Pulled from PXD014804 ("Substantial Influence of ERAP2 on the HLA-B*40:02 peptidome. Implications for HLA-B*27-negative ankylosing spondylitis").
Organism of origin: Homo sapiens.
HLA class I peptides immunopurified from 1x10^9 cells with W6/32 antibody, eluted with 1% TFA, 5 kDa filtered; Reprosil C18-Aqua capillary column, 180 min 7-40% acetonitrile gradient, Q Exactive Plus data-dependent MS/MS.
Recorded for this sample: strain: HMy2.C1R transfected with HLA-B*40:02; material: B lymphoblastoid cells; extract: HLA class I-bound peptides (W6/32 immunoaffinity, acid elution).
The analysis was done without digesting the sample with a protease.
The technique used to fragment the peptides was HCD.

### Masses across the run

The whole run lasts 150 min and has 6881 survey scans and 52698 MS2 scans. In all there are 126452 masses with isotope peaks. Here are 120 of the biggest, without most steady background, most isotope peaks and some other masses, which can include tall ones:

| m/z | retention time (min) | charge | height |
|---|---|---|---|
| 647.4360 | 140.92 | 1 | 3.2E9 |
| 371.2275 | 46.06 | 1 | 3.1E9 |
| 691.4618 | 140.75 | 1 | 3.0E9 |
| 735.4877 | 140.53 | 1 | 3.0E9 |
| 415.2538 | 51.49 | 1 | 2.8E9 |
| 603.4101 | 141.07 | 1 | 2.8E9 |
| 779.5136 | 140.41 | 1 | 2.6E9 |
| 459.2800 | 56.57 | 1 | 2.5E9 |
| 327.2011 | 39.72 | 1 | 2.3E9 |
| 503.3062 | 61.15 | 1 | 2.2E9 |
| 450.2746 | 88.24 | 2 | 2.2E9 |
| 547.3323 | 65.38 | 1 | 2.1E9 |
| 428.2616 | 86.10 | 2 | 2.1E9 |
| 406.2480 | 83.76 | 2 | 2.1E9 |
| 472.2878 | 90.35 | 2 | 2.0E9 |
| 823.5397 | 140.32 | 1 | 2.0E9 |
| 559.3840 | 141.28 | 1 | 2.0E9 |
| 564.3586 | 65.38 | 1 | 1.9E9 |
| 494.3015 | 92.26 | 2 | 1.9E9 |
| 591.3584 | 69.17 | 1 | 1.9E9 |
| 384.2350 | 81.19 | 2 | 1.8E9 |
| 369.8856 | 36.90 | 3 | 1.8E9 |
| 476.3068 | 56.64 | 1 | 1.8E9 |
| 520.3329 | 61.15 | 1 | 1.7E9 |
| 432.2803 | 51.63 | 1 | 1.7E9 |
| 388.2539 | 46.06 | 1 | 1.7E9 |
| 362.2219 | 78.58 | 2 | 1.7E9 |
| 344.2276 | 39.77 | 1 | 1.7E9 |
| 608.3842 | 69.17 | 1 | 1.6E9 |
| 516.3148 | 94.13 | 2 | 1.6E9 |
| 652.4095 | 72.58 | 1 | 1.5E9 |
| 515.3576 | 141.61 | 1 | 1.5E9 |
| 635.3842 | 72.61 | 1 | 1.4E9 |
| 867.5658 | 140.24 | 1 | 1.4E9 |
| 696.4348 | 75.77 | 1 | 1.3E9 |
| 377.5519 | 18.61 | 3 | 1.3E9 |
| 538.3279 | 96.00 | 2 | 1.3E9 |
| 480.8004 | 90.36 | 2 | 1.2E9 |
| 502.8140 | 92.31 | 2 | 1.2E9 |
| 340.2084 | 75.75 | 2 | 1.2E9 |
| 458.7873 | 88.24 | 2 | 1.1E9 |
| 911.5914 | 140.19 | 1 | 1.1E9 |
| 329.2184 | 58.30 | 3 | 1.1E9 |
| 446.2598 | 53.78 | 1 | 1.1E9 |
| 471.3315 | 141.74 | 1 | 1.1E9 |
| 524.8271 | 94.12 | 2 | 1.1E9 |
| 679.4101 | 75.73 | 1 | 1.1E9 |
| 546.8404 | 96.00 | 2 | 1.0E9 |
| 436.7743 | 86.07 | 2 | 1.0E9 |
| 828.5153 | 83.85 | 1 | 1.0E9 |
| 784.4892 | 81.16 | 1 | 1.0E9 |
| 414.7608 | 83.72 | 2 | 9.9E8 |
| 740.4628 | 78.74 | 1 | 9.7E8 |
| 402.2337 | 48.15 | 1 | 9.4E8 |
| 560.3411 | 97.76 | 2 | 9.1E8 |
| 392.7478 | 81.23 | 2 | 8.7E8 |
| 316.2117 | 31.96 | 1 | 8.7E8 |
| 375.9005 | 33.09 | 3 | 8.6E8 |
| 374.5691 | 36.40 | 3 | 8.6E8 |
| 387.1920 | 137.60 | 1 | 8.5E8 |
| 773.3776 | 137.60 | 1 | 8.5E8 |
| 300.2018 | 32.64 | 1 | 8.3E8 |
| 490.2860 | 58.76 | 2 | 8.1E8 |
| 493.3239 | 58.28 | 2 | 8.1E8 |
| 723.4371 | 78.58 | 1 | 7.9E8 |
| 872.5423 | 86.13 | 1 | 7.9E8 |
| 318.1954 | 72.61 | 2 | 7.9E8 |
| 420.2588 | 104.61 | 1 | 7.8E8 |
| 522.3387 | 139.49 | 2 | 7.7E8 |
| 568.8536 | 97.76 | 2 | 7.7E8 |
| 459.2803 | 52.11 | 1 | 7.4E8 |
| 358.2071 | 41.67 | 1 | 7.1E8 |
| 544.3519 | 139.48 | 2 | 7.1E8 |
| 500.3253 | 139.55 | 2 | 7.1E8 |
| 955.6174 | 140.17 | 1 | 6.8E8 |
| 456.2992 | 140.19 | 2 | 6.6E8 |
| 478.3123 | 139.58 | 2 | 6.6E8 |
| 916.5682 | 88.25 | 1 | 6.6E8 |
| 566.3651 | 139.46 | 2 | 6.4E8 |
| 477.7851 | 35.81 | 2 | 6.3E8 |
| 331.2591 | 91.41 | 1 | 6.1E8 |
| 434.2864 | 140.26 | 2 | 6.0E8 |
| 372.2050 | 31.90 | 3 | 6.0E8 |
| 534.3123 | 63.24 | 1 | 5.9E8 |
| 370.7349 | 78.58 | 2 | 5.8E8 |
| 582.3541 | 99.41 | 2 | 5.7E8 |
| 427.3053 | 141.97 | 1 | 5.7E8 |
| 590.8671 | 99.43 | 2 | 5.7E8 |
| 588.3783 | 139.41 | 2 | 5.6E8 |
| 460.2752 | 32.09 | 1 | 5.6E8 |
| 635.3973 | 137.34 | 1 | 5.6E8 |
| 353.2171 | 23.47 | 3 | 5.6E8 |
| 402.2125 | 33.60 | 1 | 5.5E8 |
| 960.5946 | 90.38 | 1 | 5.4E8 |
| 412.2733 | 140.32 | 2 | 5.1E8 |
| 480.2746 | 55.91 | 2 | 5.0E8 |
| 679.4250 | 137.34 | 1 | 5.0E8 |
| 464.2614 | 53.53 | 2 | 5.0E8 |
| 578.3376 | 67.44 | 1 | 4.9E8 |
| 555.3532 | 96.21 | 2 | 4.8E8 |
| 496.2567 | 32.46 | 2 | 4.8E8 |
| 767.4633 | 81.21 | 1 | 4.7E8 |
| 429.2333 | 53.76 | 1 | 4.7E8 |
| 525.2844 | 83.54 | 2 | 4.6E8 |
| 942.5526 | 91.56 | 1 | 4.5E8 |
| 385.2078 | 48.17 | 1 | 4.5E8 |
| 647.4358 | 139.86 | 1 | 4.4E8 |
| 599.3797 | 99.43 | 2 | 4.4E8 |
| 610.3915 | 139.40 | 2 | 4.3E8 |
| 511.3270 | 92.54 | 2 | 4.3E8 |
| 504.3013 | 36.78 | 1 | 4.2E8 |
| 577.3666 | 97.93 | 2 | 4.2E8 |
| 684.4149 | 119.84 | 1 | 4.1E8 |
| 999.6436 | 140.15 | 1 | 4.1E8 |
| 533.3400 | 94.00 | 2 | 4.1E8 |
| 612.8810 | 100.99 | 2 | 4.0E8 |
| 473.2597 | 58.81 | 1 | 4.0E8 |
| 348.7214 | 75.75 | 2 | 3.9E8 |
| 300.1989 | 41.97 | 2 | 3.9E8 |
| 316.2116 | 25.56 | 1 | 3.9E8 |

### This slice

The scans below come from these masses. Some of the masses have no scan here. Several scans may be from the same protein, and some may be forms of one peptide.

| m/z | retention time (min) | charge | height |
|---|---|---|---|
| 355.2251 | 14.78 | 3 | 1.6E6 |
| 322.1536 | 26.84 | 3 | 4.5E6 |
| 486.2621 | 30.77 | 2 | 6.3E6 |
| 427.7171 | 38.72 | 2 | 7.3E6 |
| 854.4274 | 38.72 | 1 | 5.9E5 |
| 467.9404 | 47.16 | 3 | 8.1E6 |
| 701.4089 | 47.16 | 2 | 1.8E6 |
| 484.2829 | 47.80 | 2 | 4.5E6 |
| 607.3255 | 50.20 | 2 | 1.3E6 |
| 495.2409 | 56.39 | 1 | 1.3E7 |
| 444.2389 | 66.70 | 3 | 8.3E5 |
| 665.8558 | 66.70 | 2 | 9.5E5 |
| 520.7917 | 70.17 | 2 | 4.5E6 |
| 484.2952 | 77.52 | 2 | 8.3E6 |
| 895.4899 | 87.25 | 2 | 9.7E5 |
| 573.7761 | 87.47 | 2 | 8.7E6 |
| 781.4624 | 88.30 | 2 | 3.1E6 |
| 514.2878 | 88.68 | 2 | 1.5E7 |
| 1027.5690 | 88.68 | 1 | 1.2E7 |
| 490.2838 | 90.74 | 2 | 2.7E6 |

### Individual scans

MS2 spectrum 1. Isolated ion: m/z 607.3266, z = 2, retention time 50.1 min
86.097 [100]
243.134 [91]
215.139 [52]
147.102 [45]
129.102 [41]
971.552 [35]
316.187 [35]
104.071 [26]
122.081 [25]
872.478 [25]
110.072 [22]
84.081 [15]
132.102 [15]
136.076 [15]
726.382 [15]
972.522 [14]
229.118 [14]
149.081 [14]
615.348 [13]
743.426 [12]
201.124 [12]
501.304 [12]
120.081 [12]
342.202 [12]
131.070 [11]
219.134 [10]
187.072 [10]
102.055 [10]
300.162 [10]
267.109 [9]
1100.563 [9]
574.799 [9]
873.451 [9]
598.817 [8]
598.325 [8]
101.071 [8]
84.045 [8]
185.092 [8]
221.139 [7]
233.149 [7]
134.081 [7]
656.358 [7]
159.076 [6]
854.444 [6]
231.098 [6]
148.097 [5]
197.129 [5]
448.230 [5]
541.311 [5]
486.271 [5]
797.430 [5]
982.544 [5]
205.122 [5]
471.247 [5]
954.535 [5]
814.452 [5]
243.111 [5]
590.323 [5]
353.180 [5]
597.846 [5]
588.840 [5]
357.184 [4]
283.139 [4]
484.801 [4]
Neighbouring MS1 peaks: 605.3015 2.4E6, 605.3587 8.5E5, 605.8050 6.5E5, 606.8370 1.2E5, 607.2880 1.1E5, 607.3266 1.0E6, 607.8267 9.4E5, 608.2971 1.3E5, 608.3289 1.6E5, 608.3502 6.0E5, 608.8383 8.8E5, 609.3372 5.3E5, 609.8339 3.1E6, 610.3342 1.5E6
Marked peaks: y1 +L (132.102), y2 +S (219.134), y3 +P (316.187), y5 +GK (501.304), y6 +N (615.348), y10 (1100.563), b2 +IE (243.134), b3 +V (342.202), b4 +E (471.247), y2-H2O (201.124), y7-NH3 (726.382), y8-H2O (854.444), a2 (215.139), prec-H2O 2+ (598.325), prec-NH3 2+ (598.817), internal PS (185.092), internal EV (229.118), internal QN (243.111), imm(E-H2O) (84.045), imm(K-NH3) (84.081), imm(L/I) (86.097), imm(Q) (101.071), imm(E) (102.055)
Proposed peptide: IEVEQNGKPSL
Conf.: confident
Not ruled out: n/a

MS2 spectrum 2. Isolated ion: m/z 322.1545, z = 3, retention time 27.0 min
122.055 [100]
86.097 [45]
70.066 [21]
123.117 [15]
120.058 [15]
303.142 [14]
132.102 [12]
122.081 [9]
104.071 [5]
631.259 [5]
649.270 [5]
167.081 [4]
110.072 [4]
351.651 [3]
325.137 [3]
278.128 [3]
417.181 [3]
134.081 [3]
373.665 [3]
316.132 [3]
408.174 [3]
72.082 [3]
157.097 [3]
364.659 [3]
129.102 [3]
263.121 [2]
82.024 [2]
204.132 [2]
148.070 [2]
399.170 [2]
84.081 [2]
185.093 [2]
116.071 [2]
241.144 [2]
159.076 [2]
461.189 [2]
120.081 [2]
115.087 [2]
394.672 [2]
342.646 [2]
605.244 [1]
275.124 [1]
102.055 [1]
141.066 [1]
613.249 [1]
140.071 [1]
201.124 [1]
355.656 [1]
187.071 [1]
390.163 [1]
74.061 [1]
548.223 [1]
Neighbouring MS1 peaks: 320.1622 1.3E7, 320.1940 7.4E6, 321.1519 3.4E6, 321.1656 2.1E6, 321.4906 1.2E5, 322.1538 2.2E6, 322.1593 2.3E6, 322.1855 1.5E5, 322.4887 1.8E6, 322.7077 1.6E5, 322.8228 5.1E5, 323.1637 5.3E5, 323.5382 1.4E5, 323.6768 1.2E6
Marked peaks: y1 +L (132.102), b2 +GE (187.071), b4 +HH (461.189), b5 +S (548.223), b6 +T (649.270), b6 2+ (325.137), b7 2+ +P (373.665), b8 2+ +S (417.181), y2-H2O (201.124), b6-H2O (631.259), b6-H2O 2+ (316.132), b7-H2O 2+ (364.659), b8-H2O 2+ (408.174), a2 (159.076), imm(P) (70.066), imm(T) (74.061), imm(L/I) (86.097), imm(E) (102.055), imm(H) (110.072)
Proposed peptide: GEHHSTPSL
Conf.: confident
Not ruled out: n/a

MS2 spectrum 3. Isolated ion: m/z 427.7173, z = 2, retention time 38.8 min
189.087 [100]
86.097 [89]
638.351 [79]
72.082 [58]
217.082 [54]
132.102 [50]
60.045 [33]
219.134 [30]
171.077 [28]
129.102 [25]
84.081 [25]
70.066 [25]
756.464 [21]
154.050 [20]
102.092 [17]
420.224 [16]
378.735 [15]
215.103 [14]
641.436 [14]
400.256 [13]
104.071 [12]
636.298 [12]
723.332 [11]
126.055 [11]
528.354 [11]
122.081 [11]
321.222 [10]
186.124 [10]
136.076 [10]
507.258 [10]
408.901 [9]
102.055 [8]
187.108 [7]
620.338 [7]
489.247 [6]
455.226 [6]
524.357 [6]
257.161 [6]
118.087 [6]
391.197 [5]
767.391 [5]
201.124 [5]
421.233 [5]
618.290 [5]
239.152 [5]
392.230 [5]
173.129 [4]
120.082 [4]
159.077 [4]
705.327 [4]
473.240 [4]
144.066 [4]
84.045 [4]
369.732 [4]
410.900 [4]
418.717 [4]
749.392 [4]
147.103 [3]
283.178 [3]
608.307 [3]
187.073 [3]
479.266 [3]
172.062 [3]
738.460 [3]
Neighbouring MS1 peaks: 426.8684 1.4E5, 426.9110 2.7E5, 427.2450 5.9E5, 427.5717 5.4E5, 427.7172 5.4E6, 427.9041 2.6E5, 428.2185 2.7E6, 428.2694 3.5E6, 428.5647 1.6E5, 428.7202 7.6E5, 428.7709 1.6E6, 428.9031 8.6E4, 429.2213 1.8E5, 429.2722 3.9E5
Marked peaks: y1 +L (132.102), y2 +S (219.134), y6 (638.351), y7 +E (767.391), b2 +SE (217.082), b5 +GKA (473.240), b6 +Y (636.298), b7 +S (723.332), y2-H2O (201.124), y6-H2O (620.338), b5-H2O (455.226), b6-H2O (618.290), b7-H2O (705.327), a1 (60.045), a2 (189.087), a6 (608.307), internal EG-CO (159.077), internal GK (186.124), internal EG (187.073), internal GKA (257.161), internal GKAY (420.224), imm(E-H2O) (84.045), imm(K-NH3) (84.081), imm(L/I) (86.097), imm(E) (102.055), imm(Y) (136.076)
Proposed peptide: SEGKAYSL
Conf.: confident
Not ruled out: n/a
Probably co-isolated: VDIKGPKV (2+, m/z 428.27): y1 (118.087), b2 (215.103), y4 (400.256), y5 (528.354), y6 (641.436), y7 (756.464)

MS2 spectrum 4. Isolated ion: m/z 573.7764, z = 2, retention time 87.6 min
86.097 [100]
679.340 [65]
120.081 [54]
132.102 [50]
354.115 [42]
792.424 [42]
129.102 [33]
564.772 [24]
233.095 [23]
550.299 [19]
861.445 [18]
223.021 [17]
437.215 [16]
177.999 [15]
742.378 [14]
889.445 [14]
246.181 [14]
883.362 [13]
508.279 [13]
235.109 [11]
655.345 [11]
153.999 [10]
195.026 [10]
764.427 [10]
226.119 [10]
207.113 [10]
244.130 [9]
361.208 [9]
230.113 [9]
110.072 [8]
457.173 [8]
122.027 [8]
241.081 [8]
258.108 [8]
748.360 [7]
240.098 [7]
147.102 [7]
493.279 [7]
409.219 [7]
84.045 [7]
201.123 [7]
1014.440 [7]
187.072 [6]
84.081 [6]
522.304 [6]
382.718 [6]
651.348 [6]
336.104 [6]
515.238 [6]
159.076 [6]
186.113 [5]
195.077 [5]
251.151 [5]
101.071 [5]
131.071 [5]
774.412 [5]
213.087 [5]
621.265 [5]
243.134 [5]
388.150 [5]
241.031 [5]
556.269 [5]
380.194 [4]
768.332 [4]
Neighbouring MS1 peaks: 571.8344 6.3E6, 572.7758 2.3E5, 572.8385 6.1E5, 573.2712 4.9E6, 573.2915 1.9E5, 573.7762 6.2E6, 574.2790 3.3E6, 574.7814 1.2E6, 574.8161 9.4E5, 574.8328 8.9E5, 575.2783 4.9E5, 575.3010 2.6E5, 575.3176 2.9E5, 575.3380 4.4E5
Marked peaks: y2 +KV (246.181), y3 +D (361.208), y4 +F (508.279), y5 +F (655.345), y6 +S (742.378), y7 +F (889.445), b2 +QE (258.108), b8 2+ (515.238), b2-H2O (240.098), b2-NH3 (241.081), b3-NH3 (388.150), b5-H2O (621.265), b6-H2O (768.332), b7-H2O (883.362), a1 (101.071), a2 (230.113), prec-H2O 2+ (564.772), imm(E-H2O) (84.045), imm(K-NH3) (84.081), imm(F) (120.081)
Proposed peptide: QEFSFFDKV
Conf.: confident
Not ruled out: n/a

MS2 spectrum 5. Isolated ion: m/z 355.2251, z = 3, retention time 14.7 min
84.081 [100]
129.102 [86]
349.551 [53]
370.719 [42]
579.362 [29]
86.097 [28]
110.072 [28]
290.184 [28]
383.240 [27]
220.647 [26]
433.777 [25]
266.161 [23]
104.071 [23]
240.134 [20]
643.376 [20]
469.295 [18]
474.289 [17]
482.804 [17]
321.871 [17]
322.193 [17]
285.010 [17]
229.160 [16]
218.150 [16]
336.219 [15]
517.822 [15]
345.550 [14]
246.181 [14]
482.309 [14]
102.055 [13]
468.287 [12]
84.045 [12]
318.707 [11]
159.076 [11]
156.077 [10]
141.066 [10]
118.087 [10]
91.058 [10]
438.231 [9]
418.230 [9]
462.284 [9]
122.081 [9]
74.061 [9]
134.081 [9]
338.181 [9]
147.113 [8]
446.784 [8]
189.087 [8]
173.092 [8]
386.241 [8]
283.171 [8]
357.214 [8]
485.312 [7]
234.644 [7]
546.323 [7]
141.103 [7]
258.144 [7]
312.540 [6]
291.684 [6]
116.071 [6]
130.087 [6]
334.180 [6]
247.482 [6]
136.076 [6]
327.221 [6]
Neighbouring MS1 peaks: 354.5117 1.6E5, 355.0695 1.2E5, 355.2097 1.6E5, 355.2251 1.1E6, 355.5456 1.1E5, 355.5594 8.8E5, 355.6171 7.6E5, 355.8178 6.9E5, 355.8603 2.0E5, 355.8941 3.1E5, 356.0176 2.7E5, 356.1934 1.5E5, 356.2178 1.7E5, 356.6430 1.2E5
Marked peaks: y1 +V (118.087), y2 +K (246.181), y3 +H (383.240), y4 +V (482.309), y5 +P (579.362), y5 2+ (290.184), y8 2+ +EKV (468.287), b2 +KE (258.144), b3 +K (386.241), b4 +V (485.312), b5 2+ +P (291.684), b2-H2O (240.134), b4-NH3 2+ (234.644), b5-NH3 2+ (283.171), prec-NH3 3+ (349.551), internal EKV (357.214), internal PVHK (462.284), imm(E-H2O) (84.045), imm(K-NH3) (84.081), imm(E) (102.055), imm(H) (110.072)
Proposed peptide: KEKVPVHKV
Conf.: confident
Not ruled out: n/a

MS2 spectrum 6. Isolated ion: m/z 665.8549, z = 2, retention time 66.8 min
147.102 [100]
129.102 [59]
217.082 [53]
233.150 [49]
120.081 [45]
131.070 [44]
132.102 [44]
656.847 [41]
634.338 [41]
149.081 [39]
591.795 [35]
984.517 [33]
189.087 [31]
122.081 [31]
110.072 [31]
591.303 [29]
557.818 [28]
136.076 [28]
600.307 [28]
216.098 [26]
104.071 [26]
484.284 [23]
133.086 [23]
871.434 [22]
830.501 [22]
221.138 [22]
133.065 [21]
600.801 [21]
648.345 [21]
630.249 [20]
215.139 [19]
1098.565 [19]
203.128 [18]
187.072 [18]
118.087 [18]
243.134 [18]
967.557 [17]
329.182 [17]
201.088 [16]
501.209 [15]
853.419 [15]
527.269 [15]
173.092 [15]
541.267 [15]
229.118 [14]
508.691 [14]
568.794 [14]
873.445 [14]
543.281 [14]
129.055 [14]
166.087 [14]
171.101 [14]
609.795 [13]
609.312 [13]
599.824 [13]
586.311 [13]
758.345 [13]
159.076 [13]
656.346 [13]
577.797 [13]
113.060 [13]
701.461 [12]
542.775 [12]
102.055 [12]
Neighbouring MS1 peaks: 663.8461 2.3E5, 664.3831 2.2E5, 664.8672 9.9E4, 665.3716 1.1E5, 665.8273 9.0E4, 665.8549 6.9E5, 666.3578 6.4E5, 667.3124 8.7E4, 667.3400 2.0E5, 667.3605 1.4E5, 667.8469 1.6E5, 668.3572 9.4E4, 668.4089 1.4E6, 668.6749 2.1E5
Marked peaks: y1 +L (132.102), y2 +T (233.150), y6 (701.461), y7 +E (830.501), y8 +H (967.557), y8 2+ (484.284), y9 2+ +F (557.818), b2 +SE (217.082), b4 +FH (501.209), b5 +E (630.249), b6 +K (758.345), b7 +L (871.434), b8 +L (984.517), b9 +N (1098.565), b10 2+ +T (600.307), y2-H2O (215.139), y3-H2O (329.182), b7-H2O (853.419), b9-NH3 2+ (541.267), b10-H2O 2+ (591.303), b10-NH3 2+ (591.795), a2 (189.087), prec-H2O 2+ (656.847), internal NT (216.098), imm(E) (102.055), imm(H) (110.072), imm(F) (120.081)
Proposed peptide: SEFHEKLLNTL
Conf.: confident
Not ruled out: n/a

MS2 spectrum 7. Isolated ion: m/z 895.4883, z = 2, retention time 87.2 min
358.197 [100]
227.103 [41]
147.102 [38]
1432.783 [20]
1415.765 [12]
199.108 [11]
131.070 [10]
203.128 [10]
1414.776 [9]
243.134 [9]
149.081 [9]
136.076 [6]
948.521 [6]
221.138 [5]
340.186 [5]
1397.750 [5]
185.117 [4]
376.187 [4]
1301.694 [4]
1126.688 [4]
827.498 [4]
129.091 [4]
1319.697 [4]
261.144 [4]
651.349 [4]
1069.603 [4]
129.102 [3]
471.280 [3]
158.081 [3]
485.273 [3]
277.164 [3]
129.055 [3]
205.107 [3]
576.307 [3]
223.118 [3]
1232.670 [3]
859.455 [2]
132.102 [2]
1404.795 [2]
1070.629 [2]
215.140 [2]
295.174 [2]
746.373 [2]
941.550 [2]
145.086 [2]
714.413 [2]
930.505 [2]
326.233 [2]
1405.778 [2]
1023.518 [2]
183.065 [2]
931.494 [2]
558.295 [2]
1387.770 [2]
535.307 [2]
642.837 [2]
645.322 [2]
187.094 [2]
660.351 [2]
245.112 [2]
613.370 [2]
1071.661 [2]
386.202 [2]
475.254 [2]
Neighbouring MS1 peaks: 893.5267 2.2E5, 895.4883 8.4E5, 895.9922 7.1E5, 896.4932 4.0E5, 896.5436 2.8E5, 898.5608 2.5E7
Marked peaks: y1 +I (132.102), y2 +E (261.144), y3 +P (358.197), y4 +I (471.280), b5 (485.273), b6 +K (613.370), b7 +T (714.413), b8 +L (827.498), b9 +N (941.550), b10 +Q (1069.603), b10 2+ (535.307), b11 +Y (1232.670), b12 +S (1319.697), b12 2+ (660.351), b13 +I (1432.783), y2-H2O (243.134), y3-H2O (340.186), b12-H2O (1301.694), b12-H2O 2+ (651.349), b13-H2O (1414.776), b13-NH3 (1415.765), a13 (1404.795), internal PE-CO (199.108), internal TL (215.140), internal PE (227.103), internal SANL (386.202), imm(Y) (136.076)
Proposed peptide: VSANLKTLNQYSIPEI
Conf.: confident
Not ruled out: n/a

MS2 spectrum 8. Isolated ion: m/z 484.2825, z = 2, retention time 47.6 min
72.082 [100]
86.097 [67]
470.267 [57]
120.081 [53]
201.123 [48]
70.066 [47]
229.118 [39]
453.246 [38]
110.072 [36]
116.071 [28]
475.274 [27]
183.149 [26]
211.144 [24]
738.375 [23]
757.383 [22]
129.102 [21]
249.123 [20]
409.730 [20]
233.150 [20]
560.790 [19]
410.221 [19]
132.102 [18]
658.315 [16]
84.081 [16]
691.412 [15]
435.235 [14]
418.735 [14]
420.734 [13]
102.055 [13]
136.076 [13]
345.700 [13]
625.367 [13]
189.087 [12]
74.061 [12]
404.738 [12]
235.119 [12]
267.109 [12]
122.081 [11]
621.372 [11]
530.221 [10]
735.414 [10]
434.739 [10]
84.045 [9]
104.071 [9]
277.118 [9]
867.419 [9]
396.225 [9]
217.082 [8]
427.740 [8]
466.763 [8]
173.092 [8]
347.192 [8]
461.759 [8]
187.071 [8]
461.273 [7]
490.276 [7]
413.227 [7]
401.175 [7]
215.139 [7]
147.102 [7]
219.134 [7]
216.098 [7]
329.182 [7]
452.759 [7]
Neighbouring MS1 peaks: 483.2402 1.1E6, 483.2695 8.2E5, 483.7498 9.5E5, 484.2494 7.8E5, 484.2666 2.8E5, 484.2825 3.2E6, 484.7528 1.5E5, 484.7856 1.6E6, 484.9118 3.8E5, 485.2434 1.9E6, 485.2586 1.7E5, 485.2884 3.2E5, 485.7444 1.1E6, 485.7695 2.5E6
Against scan 6, the neutral mass is about 363.14 Da lighter. Shared peaks include that scan's y1 and y2. Shifted by that mass, divided by the ion's charge: scan 6's b5 to 267.109 (b2 here), b8 to 621.372 (b5 here), b9 to 735.414 (b6 here), b10 2+ to 418.735 (b7 2+ here).
Marked peaks: y1 +L (132.102), y2 +T (233.150), y3 +N (347.192), b2 +HE (267.109), b5 +KLL (621.372), b6 +N (735.414), b7 2+ +T (418.735), y2-H2O (215.139), y3-H2O (329.182), b4-H2O (490.276), b7-H2O 2+ (409.730), b7-NH3 2+ (410.221), prec-H2O 2+ (475.274), imm(T) (74.061), imm(E-H2O) (84.045), imm(K-NH3) (84.081), imm(L/I) (86.097), imm(E) (102.055), imm(H) (110.072)
Proposed peptide: HEKLLNTL
Conf.: confident
Not ruled out: n/a

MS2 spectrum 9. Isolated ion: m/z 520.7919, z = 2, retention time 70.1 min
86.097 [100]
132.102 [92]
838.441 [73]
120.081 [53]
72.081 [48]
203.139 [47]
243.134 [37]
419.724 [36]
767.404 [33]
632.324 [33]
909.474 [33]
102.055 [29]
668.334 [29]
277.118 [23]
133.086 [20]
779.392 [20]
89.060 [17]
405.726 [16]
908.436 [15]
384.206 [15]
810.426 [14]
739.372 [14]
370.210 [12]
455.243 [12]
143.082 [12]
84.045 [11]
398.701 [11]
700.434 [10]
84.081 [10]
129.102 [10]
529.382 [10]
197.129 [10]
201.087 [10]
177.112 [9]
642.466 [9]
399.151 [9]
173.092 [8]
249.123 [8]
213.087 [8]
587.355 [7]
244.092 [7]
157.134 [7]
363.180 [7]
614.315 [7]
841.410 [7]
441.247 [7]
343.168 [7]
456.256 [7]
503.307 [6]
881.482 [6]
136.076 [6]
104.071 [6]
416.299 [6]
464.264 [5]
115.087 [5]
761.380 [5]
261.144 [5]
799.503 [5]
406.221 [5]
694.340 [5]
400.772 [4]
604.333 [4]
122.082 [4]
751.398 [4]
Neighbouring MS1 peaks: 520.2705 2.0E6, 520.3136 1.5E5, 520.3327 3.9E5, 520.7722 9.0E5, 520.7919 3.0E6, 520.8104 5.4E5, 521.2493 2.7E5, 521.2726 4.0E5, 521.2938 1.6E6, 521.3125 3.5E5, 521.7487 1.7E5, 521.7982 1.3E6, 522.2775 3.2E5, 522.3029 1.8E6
Marked peaks: y1 +L (132.102), y2 +A (203.139), b3 +GER (343.168), b4 +I (456.256), b6 +PD (668.334), b7 +V (767.404), b7 2+ (384.206), b8 +A (838.441), b8 2+ (419.724), b9 +A (909.474), b9 2+ (455.243), a9 (881.482), internal AA-CO (115.087), internal AA (143.082), internal PD (213.087), imm(V) (72.081), imm(E-H2O) (84.045), imm(L/I) (86.097), imm(E) (102.055)
Proposed peptide: GERIPDVAAL
Conf.: confident
Not ruled out: n/a

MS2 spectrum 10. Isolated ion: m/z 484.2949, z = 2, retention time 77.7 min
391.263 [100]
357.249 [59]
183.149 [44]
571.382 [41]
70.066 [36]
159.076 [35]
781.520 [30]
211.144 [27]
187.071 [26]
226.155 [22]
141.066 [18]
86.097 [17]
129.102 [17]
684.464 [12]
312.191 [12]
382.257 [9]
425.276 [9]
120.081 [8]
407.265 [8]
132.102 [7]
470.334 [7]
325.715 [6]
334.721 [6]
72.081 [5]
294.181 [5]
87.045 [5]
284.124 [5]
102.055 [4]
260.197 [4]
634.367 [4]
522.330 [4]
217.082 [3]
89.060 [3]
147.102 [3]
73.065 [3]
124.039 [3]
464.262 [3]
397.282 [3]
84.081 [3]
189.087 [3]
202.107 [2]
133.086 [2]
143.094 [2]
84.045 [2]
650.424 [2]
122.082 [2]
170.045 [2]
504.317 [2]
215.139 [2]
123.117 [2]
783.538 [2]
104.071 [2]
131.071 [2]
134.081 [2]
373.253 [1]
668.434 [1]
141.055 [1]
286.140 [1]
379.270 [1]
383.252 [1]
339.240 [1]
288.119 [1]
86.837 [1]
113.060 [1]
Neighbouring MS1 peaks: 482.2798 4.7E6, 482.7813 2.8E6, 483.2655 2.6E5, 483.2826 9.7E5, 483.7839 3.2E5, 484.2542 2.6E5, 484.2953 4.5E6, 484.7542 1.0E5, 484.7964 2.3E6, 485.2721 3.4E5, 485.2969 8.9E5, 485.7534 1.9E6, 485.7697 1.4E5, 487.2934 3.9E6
Marked peaks: y1 +L (132.102), y2 +K (260.197), y3 +P (357.249), y4 +I (470.334), y5 +T (571.382), y6 +I (684.464), y7 +P (781.520), y7 2+ (391.263), b2 +GE (187.071), b3 +P (284.124), y3-H2O (339.240), y7-H2O 2+ (382.257), a2 (159.076), internal PI-CO (183.149), internal PI (211.144), internal IT (215.139), internal PK (226.155), internal PIT-H2O (294.181), internal PIT (312.191), internal PITI (425.276), internal PITIP (522.330), internal PITIPK (650.424), imm(P) (70.066), imm(E-H2O) (84.045), imm(K-NH3) (84.081), imm(L/I) (86.097), imm(E) (102.055)
Proposed peptide: GEPITIPKL
Conf.: confident
Not ruled out: n/a

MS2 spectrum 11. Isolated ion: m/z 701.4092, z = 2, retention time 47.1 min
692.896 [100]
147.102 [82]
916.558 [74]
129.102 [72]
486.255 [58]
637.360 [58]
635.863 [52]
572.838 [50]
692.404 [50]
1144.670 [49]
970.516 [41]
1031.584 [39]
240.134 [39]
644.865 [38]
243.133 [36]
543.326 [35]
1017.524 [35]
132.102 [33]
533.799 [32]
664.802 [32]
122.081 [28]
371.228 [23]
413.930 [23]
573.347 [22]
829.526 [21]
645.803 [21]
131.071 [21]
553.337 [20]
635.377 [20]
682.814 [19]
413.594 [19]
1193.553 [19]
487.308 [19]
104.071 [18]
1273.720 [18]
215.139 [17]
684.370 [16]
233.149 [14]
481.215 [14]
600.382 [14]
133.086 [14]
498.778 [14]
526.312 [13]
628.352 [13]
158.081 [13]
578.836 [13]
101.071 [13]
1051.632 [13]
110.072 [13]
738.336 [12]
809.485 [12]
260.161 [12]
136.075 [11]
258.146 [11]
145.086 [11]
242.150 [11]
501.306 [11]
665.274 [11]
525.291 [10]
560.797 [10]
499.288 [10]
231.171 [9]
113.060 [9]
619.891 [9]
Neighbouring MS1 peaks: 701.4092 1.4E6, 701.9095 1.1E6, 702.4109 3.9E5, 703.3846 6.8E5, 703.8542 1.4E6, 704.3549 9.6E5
Marked peaks: y1 +L (132.102), y2 +Q (260.161), y5 +IRA (600.382), y7 +KT (829.526), y8 +S (916.558), y9 +D (1031.584), y10 +L (1144.670), y10 2+ (572.838), y11 +E (1273.720), y11 2+ (637.360), b2 +KE (258.146), b3 +L (371.228), b4 +D (486.255), b11 2+ (635.863), y2-H2O (242.150), y2-NH3 (243.133), y11-H2O 2+ (628.352), b2-H2O (240.134), prec-H2O 2+ (692.404), prec-NH3 2+ (692.896), internal TI (215.139), imm(Q) (101.071)
Proposed peptide: KELDSKTIRAQL
Conf.: confident
Not ruled out: n/a

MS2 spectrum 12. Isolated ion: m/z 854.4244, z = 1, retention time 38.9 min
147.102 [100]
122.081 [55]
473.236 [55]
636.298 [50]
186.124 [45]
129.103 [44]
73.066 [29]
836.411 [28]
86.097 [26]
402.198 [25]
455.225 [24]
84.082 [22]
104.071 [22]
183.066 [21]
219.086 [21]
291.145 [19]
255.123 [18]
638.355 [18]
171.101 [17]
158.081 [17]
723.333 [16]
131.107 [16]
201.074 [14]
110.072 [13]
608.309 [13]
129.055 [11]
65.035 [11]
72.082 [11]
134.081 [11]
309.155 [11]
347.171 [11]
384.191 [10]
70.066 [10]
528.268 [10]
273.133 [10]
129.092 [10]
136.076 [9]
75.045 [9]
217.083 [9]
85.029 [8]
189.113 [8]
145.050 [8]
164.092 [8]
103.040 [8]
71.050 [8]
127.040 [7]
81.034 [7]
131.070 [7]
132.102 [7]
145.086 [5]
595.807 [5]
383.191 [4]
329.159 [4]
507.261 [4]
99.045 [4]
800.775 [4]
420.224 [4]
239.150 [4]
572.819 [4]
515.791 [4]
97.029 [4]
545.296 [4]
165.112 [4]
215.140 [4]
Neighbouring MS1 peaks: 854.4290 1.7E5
Same neutral mass as scan 3, in a different charge state and at about the same time. Recurring here: that scan's b2, b5, b6, b7, y1 and y6.
Marked peaks: y1 +L (132.102), y6 (638.355), b2 +SE (217.083), b4 +GK (402.198), b5 +A (473.236), b6 +Y (636.298), b7 +S (723.333), b4-H2O (384.191), b5-H2O (455.225), a6 (608.309), prec-H2O (836.411), internal GKAY (420.224), imm(K-NH3) (84.082), imm(L/I) (86.097), imm(Y) (136.076)
Proposed peptide: SEGKAYSL
Conf.: confident
Not ruled out: n/a

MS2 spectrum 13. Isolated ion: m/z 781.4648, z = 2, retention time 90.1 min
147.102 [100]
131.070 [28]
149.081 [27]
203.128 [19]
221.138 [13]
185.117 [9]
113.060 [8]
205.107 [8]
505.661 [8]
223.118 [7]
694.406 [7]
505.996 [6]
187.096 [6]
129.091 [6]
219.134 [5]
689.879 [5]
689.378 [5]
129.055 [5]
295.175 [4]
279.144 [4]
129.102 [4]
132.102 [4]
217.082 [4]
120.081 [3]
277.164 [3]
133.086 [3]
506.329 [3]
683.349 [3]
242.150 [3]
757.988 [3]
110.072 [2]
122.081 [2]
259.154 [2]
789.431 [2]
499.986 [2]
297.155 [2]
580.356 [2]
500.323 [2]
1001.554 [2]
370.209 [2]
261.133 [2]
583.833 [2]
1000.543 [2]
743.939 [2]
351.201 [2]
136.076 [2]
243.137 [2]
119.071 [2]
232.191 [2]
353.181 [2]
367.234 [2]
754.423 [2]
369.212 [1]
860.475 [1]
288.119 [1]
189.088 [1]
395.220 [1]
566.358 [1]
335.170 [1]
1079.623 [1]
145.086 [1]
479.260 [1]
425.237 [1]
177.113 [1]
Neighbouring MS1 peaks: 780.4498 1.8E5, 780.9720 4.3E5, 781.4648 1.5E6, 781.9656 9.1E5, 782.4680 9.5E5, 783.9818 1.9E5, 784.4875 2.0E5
Marked peaks: y10 (1079.623), b2 +LQ (242.150), b3 +Q (370.209), b10 2+ (580.356), b12 2+ +LD (694.406), b13 2+ +V (743.939), b3-NH3 (353.181), imm(H) (110.072)
Proposed peptide: LQQLKALLNHLDVG
Conf.: probable
Not ruled out: n/a

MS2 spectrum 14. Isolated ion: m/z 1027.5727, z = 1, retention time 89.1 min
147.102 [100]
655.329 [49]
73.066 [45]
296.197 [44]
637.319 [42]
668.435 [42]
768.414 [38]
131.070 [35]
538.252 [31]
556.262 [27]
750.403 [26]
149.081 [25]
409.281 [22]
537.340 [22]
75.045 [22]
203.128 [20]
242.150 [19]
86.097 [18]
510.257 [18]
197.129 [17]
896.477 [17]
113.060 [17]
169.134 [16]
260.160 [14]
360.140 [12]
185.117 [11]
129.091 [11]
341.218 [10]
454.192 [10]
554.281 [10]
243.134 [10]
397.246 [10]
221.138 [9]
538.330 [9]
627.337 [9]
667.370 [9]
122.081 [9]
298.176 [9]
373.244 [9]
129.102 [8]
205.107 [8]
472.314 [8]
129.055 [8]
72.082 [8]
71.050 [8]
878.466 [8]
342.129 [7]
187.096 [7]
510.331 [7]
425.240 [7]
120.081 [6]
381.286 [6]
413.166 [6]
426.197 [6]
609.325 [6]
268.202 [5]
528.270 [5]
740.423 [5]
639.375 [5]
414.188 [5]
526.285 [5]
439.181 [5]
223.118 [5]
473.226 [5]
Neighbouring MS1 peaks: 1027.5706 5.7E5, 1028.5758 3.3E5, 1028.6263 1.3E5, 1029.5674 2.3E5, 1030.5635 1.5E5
Marked peaks: y2 +QL (260.160), y3 +L (373.244), y4 +V (472.314), y6 +PV (668.435), b3 +EET (360.140), b5 +PV (556.262), b6 +V (655.329), b7 +L (768.414), b8 +Q (896.477), y2-H2O (242.150), b4-H2O (439.181), b5-H2O (538.252), b6-H2O (637.319), b7-H2O (750.403), b8-H2O (878.466), a5 (528.270), a6 (627.337), a7 (740.423), internal PVV (296.197), internal TPV (298.176), internal VLQ (341.218), internal TPVV (397.246), internal PVVL (409.281), internal PVVLQ (537.340), imm(V) (72.082), imm(L/I) (86.097)
Proposed peptide: EETPVVLQL
Conf.: confident
Not ruled out: n/a

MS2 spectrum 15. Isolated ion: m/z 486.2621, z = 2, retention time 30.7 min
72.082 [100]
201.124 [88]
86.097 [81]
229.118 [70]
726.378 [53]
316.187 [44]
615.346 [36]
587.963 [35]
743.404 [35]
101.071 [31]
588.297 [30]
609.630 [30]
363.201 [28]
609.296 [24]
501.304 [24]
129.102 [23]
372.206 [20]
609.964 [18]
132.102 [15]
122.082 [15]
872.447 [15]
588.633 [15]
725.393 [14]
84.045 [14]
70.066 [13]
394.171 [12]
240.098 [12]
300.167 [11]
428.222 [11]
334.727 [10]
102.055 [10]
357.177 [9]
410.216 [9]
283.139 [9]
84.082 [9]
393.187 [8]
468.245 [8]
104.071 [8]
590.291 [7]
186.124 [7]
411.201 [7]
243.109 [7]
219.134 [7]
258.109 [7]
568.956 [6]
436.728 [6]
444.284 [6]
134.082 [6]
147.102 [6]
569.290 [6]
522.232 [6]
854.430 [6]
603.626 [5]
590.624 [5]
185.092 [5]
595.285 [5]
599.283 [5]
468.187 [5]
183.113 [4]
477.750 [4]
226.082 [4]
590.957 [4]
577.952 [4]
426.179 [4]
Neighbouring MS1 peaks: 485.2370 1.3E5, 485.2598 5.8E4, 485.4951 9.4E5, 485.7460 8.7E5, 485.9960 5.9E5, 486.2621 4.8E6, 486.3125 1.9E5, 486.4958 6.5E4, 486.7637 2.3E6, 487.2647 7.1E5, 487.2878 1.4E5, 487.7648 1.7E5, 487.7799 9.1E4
Compared with scan 1, the neutral mass is about 242.13 Da lighter. Shared peaks include scan 1's y1, y2, y3, y5 and y6. Shifted by that mass: that scan's b4 to 229.118 (b2 here).
Marked peaks: y1 +L (132.102), y2 +S (219.134), y3 +P (316.187), y4 +K (444.284), y5 +G (501.304), y6 +N (615.346), y7 +Q (743.404), y7 2+ (372.206), y8 +E (872.447), y8 2+ (436.728), b2 +VE (229.118), b3 +Q (357.177), y7-H2O (725.393), y7-NH3 (726.378), y7-H2O 2+ (363.201), y8-H2O (854.430), a2 (201.124), prec-NH3 2+ (477.750), internal PS (185.092), internal GK (186.124), internal EQ-H2O (240.098), internal QN (243.109), internal EQ (258.109), internal NGK (300.167), internal QNGK (428.222), imm(P) (70.066), imm(V) (72.082), imm(E-H2O) (84.045), imm(K-NH3) (84.082), imm(L/I) (86.097), imm(Q) (101.071), imm(E) (102.055)
Proposed peptide: VEQNGKPSL
Conf.: confident
Not ruled out: n/a

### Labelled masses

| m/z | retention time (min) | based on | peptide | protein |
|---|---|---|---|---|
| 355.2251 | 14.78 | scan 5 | KEKVPVHKV | CROT |
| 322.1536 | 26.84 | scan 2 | GEHHSTPSL | MYB |
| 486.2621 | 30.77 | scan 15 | VEQNGKPSL | BIRC6 |
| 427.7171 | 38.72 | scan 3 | SEGKAYSL | RCC1 |
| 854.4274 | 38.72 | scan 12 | SEGKAYSL | RCC1 |
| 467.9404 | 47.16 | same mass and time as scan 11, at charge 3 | KELDSKTIRAQL | RAD21 |
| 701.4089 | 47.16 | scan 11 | KELDSKTIRAQL | RAD21 |
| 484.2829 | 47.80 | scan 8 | HEKLLNTL | BIRC6 |
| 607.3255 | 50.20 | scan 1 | IEVEQNGKPSL | BIRC6 |
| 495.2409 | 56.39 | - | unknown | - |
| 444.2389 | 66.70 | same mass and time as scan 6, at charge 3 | SEFHEKLLNTL | BIRC6 |
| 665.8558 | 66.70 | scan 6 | SEFHEKLLNTL | BIRC6 |
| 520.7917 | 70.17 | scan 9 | GERIPDVAAL | ATP6AP2 |
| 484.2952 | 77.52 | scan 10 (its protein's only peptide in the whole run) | GEPITIPKL | DGAT2 (rests on one peptide) |
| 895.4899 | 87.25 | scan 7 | VSANLKTLNQYSIPEI | CHST11 |
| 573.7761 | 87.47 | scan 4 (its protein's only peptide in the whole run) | QEFSFFDKV | SIN3B (rests on one peptide) |
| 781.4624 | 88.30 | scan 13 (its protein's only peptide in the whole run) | LQQLKALLNHLDVG | SLC39A14 (rests on one peptide) |
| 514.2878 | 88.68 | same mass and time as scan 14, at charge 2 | EETPVVLQL | ATP6AP2 |
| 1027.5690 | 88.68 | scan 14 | EETPVVLQL | ATP6AP2 |
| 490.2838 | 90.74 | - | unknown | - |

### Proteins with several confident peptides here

- Scans 1, 6, 8 and 15: 4 peptides of Dual E2 ubiquitin-conjugating enzyme/E3 ubiquitin-protein ligase BIRC6 (BIRC6, Q9NR09). These scans cover residues 1140-1150 and 1325-1335 of its 4857 residues.
- Scans 9 and 14: 2 peptides of Renin receptor (ATP6AP2, O75787). These scans cover residues 39-48 and 119-127 of its 350 residues.